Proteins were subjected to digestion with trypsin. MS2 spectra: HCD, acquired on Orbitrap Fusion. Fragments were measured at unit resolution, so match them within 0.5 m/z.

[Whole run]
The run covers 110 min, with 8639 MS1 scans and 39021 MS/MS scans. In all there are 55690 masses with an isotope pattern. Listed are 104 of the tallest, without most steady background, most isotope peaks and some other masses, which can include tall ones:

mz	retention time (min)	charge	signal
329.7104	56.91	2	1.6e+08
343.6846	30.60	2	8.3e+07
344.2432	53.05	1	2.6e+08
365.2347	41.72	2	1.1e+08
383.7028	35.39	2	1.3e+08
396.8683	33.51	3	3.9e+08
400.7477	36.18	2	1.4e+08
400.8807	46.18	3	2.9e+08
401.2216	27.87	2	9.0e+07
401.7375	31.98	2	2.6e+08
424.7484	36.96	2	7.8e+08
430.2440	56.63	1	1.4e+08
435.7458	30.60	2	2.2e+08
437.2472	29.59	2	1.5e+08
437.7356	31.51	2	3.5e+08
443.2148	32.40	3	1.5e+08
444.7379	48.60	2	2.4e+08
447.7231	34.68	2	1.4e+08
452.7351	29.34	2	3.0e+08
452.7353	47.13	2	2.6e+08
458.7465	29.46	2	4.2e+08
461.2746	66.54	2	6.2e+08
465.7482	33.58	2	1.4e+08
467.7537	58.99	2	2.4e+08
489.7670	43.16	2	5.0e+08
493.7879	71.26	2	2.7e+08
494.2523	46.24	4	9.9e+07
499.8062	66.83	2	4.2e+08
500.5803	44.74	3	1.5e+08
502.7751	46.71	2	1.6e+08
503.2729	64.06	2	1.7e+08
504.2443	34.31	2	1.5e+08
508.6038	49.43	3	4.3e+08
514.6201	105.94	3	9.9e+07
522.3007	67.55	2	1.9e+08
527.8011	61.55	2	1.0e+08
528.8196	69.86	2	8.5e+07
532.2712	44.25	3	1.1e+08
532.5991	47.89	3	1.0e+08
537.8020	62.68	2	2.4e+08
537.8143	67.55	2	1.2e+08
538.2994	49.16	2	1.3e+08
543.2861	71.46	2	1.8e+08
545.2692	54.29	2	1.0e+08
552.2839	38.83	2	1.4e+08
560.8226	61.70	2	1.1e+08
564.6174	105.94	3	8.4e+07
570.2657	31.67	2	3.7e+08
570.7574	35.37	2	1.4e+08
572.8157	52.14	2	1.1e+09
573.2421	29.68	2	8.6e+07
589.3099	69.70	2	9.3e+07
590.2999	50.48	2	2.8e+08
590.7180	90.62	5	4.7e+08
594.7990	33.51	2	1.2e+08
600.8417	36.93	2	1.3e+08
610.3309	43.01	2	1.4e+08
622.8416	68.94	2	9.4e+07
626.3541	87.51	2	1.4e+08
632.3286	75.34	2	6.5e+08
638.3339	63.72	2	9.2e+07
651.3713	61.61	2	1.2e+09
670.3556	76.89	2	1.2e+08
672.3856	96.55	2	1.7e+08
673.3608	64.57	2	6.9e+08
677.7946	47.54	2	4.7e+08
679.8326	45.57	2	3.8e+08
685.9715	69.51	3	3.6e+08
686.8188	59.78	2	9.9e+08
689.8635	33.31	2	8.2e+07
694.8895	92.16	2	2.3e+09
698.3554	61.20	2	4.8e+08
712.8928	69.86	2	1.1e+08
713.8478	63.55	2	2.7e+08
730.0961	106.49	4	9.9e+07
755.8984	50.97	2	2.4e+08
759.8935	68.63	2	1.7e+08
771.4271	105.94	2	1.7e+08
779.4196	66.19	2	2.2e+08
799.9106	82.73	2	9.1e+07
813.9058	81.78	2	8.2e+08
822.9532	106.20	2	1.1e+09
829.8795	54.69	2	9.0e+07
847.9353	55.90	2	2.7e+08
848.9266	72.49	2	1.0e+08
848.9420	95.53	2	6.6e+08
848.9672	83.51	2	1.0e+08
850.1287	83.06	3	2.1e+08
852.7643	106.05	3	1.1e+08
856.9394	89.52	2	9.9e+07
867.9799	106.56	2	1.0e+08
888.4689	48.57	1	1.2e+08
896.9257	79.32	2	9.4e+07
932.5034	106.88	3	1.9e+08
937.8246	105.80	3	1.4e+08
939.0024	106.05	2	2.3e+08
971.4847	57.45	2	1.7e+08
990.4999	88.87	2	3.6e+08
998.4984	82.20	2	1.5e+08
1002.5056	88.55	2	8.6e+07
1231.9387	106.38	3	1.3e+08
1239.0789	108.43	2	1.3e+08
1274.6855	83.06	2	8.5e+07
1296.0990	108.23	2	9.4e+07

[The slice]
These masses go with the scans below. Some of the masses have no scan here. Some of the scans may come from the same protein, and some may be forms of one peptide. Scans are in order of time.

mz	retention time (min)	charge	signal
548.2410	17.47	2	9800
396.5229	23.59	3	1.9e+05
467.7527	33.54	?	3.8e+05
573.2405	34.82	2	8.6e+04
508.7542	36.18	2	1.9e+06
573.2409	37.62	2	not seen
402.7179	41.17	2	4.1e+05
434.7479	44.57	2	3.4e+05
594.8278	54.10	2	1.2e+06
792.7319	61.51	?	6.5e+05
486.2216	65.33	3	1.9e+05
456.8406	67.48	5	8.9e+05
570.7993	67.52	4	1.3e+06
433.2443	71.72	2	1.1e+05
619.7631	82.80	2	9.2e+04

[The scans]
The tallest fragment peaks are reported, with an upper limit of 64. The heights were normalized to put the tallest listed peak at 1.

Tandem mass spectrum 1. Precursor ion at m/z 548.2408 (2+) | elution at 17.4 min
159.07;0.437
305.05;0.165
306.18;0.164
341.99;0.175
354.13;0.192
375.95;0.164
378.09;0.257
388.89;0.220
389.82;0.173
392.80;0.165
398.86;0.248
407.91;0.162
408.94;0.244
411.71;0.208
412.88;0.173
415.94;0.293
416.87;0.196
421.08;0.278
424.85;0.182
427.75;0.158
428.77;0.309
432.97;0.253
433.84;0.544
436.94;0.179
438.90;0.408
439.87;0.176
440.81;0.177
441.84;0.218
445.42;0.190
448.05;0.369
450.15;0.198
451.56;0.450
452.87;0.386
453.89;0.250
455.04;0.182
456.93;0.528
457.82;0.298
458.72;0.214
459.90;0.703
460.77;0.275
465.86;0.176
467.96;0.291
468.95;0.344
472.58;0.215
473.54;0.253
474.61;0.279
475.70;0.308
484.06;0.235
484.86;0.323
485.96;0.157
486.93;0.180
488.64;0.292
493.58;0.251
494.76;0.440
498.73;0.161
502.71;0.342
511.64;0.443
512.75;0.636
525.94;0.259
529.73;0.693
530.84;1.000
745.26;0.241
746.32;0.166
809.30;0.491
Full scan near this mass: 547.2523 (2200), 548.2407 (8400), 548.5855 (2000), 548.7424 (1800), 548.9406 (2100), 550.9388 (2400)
Fragment annotation: no ion series assigned
Assignment: none found

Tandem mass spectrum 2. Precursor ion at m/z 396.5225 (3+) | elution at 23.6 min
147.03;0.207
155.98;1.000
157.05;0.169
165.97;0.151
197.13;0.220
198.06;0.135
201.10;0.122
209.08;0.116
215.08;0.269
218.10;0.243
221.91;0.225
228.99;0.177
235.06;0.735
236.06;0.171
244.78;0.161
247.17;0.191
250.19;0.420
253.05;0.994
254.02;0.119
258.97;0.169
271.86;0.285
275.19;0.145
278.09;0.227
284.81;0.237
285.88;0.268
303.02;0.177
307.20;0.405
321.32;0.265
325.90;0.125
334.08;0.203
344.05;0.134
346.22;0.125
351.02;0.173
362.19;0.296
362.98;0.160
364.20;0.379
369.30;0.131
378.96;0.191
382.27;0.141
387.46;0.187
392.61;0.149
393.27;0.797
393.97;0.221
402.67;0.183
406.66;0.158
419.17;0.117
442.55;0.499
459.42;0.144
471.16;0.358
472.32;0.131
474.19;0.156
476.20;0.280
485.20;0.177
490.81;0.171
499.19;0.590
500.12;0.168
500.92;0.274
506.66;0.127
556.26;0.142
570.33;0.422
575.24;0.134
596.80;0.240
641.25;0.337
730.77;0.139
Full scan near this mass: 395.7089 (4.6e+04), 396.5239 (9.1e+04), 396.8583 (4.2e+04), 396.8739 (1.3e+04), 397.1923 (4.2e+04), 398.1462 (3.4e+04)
Fragment annotation: no ion series assigned
Assignment: unassigned

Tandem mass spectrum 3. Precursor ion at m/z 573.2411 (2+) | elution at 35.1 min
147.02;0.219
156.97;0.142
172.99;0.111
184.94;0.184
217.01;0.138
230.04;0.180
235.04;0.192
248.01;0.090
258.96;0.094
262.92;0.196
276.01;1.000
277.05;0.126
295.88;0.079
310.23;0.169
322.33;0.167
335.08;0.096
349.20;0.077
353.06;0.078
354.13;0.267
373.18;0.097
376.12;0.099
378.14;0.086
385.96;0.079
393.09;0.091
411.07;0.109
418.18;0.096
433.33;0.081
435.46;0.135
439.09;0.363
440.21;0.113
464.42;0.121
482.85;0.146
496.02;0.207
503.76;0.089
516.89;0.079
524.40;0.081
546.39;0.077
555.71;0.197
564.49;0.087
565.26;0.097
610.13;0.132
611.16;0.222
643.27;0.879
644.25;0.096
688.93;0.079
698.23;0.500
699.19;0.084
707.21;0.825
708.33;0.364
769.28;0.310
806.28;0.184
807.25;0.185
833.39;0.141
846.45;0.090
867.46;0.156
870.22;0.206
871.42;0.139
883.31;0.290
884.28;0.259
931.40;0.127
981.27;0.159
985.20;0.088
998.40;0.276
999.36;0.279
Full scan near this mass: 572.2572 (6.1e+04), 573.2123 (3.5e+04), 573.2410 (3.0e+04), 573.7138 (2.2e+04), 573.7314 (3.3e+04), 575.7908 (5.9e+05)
Fragment annotation: 707.21 [b5], 708.33 [b5 13C], 439.09 [y3], 999.36 [b7], 147.02 [y1], 230.04 [b2-H2O], 310.23 [y2], 981.27 [b7-H2O], 440.21 [y3 13C], 335.08 [b3], 248.01 [b2], 564.49 [precursor-H2O++]
Assignment: C[Carbamidomethyl]SSWWEYK
Probability: 45%
Runners-up: none close

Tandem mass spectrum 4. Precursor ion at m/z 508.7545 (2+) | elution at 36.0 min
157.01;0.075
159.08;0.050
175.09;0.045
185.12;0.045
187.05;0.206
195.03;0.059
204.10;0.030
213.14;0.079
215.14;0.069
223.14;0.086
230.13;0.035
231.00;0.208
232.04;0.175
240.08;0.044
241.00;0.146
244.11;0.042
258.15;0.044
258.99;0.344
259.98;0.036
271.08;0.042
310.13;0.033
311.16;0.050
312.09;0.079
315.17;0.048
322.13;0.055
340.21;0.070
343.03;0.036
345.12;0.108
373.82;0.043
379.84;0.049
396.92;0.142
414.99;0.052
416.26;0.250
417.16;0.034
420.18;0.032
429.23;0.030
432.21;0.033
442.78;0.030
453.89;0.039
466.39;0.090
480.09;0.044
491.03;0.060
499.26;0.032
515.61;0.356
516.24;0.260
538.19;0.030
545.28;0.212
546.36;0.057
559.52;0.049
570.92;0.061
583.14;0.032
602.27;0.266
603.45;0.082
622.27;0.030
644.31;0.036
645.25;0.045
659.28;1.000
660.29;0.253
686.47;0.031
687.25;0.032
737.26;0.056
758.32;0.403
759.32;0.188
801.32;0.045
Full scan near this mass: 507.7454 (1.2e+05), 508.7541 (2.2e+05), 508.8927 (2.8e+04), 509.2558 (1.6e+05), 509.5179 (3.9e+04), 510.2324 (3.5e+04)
Fragment annotation: 659.28 [y7], 758.32 [y8], 258.99 [b2], 602.27 [y6], 660.29 [y7 13C], 416.26 [y4], 545.28 [y5], 231.00 [a2], 759.32 [y8 13C], 232.04 [y2], 241.00 [b2-H2O], 345.12 [y3], 603.45 [y6 13C], 157.01 [y1-H2O], 215.14 [y2-NH3], 546.36 [y5 13C], 175.09 [y1], 417.16 [y4 13C], 583.14 [b6-H2O]
Assignment: EEVGGEALGR
Probability: 99%
Runners-up: none close

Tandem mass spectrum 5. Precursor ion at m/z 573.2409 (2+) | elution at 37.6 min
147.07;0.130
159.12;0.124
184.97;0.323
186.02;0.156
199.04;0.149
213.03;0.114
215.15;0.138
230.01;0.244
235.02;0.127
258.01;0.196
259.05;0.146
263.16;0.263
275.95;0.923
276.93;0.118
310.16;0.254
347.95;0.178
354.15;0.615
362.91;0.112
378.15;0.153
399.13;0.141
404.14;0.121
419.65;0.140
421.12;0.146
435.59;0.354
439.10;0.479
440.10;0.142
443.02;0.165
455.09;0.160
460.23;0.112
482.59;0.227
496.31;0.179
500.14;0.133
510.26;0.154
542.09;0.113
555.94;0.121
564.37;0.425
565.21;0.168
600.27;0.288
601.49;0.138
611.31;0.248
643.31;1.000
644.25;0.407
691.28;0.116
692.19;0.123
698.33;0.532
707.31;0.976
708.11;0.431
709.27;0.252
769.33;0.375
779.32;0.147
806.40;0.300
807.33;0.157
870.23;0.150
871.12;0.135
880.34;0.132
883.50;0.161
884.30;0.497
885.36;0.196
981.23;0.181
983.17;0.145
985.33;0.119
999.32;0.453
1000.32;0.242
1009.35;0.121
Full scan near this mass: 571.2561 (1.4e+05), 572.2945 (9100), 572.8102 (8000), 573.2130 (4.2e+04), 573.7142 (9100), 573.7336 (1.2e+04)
Fragment annotation: no ion series assigned
Assignment: unidentified

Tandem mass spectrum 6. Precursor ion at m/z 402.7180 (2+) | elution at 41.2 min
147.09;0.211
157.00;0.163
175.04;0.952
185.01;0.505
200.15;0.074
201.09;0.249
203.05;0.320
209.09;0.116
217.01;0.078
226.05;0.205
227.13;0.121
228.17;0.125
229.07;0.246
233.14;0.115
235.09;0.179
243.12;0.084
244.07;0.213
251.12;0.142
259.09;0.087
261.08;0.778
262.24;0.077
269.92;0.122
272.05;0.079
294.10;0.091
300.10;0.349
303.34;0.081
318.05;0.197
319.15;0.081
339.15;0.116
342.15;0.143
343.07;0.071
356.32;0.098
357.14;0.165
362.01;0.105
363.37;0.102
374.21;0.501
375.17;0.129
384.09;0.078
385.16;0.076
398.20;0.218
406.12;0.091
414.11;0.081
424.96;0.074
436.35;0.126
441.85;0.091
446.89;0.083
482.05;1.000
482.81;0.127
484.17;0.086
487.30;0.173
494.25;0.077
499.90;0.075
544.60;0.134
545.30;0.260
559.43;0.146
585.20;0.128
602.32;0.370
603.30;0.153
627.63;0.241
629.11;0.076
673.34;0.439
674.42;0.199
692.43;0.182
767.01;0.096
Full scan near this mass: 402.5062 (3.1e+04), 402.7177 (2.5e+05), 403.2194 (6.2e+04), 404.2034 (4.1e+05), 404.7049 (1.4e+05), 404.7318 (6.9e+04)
Fragment annotation: 175.04 [a2], 185.01 [b2-H2O], 374.21 [y3], 673.34 [y6], 602.32 [y5], 300.10 [b3-H2O], 203.05 [b2], 545.30 [b5], 147.09 [y1], 674.42 [y6 13C], 318.05 [b3], 487.30 [y4], 357.14 [y3-NH3], 603.30 [y5 13C], 375.17 [y3 13C], 243.12 [y2-NH3]
Assignment: MADINLK
Probability: 95%
Runners-up: none close

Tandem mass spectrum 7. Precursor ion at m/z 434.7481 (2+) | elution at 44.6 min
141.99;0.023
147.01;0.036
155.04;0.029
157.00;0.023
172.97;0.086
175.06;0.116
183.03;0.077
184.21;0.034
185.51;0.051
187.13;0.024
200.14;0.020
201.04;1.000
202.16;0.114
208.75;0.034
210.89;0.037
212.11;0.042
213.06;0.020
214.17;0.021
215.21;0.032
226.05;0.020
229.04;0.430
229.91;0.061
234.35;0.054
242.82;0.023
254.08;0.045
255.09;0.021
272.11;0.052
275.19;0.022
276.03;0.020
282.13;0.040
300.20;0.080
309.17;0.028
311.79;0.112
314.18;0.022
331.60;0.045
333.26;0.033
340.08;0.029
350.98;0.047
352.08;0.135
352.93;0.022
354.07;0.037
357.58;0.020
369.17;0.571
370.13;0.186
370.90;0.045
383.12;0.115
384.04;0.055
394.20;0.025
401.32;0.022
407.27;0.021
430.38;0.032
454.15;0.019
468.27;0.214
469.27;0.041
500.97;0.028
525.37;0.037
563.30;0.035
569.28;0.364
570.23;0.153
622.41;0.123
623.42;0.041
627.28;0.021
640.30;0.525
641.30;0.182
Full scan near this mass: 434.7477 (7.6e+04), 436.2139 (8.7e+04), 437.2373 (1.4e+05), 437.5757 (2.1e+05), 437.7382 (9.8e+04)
Fragment annotation: 201.04 [a2], 369.17 [y3], 640.30 [y6], 229.04 [b2], 569.28 [y5], 468.27 [y4], 370.13 [y3 13C], 641.30 [y6 13C], 570.23 [y5 13C], 352.08 [y3-NH3], 622.41 [y6-H2O], 175.06 [y1], 383.12 [b4-H2O], 311.79 [y6-H2O++], 300.20 [b3], 254.08 [y2-H2O], 469.27 [y4 13C], 623.42 [y6-H2O 13C], 282.13 [b3-H2O], 352.93 [y3-NH3 13C]
Assignment: DLATVPPR
Probability: 99%
Runners-up: none close

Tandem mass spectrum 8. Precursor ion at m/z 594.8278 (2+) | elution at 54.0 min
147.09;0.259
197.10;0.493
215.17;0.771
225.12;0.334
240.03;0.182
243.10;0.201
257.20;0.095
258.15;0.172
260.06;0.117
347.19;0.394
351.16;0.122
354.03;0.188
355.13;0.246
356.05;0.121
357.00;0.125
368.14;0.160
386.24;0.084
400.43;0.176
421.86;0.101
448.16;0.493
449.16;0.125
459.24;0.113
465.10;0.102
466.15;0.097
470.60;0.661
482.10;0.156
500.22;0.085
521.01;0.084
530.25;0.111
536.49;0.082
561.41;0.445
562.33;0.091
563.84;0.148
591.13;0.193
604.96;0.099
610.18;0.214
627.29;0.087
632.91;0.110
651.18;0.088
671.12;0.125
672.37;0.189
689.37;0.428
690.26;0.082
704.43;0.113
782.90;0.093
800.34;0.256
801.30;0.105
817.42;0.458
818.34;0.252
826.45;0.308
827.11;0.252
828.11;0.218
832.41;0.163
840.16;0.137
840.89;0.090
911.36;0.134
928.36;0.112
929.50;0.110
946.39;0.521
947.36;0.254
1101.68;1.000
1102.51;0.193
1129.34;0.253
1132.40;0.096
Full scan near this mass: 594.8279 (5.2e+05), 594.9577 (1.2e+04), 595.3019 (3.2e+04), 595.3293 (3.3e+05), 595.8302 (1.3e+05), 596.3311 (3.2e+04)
Fragment annotation: 215.17 [a2], 946.39 [y8], 689.37 [y6], 347.19 [y3], 225.12 [b2-H2O], 147.09 [y1], 800.34 [y7-H2O], 947.36 [y8 13C], 243.10 [b2], 672.37 [y6-NH3], 911.36 [b8-H2O], 260.06 [y2], 530.25 [y9++], 801.30 [y7-H2O 13C], 421.86 [b7++], 500.22 [b4], 690.26 [y6 13C]
Assignment: ELKELNDSLK
Probability: 95%
Runners-up: none close

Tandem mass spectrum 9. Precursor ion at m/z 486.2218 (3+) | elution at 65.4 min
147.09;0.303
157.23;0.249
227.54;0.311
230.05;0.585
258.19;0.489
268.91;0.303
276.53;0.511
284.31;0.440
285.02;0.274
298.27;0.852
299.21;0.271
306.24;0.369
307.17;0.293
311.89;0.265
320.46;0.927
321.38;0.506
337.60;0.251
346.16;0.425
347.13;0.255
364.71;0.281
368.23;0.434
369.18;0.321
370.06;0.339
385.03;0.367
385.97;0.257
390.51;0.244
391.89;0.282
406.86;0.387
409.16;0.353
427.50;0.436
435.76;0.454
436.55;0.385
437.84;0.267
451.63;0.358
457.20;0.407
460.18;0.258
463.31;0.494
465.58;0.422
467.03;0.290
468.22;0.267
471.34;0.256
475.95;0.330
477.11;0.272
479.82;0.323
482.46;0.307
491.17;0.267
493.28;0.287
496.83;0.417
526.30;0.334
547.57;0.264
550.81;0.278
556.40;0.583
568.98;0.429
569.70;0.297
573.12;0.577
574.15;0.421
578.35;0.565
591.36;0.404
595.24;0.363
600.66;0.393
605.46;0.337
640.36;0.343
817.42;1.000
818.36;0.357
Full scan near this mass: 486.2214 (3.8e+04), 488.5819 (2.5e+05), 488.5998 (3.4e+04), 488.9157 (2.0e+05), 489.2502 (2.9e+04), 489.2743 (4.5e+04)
Fragment annotation: 817.42 [b7], 463.31 [y8++], 406.86 [y7++], 818.36 [b7 13C], 409.16 [b7++], 640.36 [y5], 526.30 [b9++], 147.09 [y1], 437.84 [b11+++]
Assignment: C[Carbamidomethyl]AHYIDGPHC[Carbamidomethyl]VK
Probability: 30%
Runners-up: none close

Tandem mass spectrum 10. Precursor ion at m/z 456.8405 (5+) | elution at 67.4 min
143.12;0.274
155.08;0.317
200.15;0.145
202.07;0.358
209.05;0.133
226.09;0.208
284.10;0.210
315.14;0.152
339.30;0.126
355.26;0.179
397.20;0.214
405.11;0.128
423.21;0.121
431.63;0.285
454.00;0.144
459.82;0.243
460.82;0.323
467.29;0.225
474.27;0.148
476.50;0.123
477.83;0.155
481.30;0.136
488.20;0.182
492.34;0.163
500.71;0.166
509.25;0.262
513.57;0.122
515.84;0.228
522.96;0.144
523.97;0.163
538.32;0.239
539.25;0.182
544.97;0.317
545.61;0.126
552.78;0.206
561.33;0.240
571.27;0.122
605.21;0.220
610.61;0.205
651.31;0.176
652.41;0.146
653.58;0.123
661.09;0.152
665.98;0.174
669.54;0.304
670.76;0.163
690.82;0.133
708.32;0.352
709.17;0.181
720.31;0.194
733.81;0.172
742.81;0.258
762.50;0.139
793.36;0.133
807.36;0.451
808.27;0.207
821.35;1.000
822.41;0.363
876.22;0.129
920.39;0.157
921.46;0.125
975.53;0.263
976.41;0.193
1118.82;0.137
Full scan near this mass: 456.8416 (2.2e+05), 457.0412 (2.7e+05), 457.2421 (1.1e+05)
Fragment annotation: 821.35 [b8], 807.36 [y7], 822.41 [b8 13C], 708.32 [b7], 460.82 [y8++], 975.53 [b10], 459.82 [b9++], 561.33 [y10++], 605.21 [y5], 284.10 [y2], 808.27 [y7 13C], 720.31 [y6], 976.41 [b10 13C], 488.20 [b10++], 709.17 [b7 13C], 355.26 [y3], 523.97 [b11++], 492.34 [y4], 920.39 [y8], 200.15 [a3], 793.36 [a8], 571.27 [b12-H2O++]
Assignment: AVGHLDDLPGALSNLSDLHAHK
Probability: 99%
Runners-up: none close

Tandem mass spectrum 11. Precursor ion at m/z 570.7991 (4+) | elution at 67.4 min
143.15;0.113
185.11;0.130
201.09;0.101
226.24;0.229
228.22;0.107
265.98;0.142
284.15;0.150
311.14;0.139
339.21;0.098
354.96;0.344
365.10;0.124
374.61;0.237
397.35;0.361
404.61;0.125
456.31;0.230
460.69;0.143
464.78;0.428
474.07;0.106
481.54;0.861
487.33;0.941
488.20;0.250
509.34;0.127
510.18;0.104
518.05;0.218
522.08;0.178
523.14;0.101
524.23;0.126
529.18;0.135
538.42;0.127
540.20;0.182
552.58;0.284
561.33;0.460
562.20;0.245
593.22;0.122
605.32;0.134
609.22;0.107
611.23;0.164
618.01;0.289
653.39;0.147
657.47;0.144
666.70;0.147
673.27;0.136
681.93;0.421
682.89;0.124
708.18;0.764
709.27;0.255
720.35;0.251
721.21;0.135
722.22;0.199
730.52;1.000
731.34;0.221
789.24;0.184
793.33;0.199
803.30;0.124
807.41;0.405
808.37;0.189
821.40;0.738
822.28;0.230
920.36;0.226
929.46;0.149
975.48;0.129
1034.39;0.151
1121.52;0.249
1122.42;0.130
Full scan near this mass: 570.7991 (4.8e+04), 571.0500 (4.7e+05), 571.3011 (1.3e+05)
The same neutral mass as scan 10, at another charge and at about the same time. Recurring here: that scan's b10, y2, y5, y6, y7, y8, y8++ and y10++.
Fragment annotation: 730.52 [y14++], 487.33 [y14+++], 708.18 [b7], 821.40 [b8], 561.33 [y10++], 681.93 [y13++], 807.41 [y7], 354.96 [b7++], 618.01 [y11++], 709.27 [b7 13C], 720.35 [y6], 1121.52 [y10], 822.28 [b8 13C], 920.36 [y8], 793.33 [a8], 808.37 [y7 13C], 1034.39 [y9], 284.15 [y2], 653.39 [y12++], 460.69 [y8++], 721.21 [y6 13C], 605.32 [y5], 1122.42 [y10 13C], 975.48 [b10], 365.10 [b4], 593.22 [b6], 228.22 [b3]
Assignment: AVGHLDDLPGALSNLSDLHAHK
Probability: 99%
Runners-up: none close

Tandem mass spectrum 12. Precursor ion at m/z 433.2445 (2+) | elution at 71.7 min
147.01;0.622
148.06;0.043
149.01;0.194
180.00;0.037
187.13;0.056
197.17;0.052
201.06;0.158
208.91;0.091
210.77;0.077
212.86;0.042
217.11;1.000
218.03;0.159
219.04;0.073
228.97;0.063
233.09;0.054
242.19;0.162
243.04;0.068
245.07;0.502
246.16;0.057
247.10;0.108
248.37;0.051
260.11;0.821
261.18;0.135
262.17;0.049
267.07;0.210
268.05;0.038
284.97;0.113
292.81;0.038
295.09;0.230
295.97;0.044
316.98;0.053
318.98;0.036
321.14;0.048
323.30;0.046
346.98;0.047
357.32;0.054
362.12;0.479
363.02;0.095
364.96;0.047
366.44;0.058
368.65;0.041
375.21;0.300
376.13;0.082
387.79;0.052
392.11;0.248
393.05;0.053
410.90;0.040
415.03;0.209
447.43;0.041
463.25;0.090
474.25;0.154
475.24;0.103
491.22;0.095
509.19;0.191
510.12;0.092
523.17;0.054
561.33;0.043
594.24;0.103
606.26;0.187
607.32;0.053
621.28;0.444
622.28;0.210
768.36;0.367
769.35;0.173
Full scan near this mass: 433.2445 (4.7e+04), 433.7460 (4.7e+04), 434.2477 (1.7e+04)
Fragment annotation: 260.11 [y2], 147.01 [y1], 392.11 [b3], 295.09 [b2], 267.07 [a2], 606.26 [b5], 242.19 [y2-H2O], 474.25 [y4], 607.32 [b5 13C], 393.05 [b3 13C]
Assignment: FFPDVIK
Probability: 75%
Runners-up: FLDMLVK (prob. 5%); FFPVDIK (prob. 5%)

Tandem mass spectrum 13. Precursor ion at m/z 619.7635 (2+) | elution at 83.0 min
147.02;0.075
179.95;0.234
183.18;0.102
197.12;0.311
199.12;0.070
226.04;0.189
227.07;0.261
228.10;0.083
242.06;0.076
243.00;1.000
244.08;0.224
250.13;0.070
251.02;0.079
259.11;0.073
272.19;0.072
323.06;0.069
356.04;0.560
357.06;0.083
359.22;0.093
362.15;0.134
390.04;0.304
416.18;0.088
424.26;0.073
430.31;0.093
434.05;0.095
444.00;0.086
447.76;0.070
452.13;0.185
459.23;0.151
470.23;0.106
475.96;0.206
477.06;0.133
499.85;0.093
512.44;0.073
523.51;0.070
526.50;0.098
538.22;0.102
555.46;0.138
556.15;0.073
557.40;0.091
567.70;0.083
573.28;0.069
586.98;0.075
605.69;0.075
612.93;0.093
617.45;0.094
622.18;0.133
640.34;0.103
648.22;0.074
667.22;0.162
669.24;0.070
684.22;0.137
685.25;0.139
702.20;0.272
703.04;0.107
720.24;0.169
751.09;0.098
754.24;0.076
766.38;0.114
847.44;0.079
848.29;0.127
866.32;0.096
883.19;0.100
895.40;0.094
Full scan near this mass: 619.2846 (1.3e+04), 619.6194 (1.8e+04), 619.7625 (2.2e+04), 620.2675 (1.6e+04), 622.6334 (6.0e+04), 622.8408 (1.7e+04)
Fragment annotation: no ion series assigned
Assignment: not identified

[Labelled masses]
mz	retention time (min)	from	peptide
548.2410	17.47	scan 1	unknown
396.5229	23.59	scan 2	unknown
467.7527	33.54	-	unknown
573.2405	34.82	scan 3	C[Carbamidomethyl]SSWWEYK (only a guess)
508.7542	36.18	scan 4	EEVGGEALGR
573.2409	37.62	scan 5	unknown
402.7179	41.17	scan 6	MADINLK
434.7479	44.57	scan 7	DLATVPPR
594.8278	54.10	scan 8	ELKELNDSLK
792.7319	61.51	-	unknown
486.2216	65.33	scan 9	C[Carbamidomethyl]AHYIDGPHC[Carbamidomethyl]VK (only a guess)
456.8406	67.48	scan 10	AVGHLDDLPGALSNLSDLHAHK
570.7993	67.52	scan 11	AVGHLDDLPGALSNLSDLHAHK
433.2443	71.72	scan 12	FFPDVIK (uncertain)
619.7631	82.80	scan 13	unknown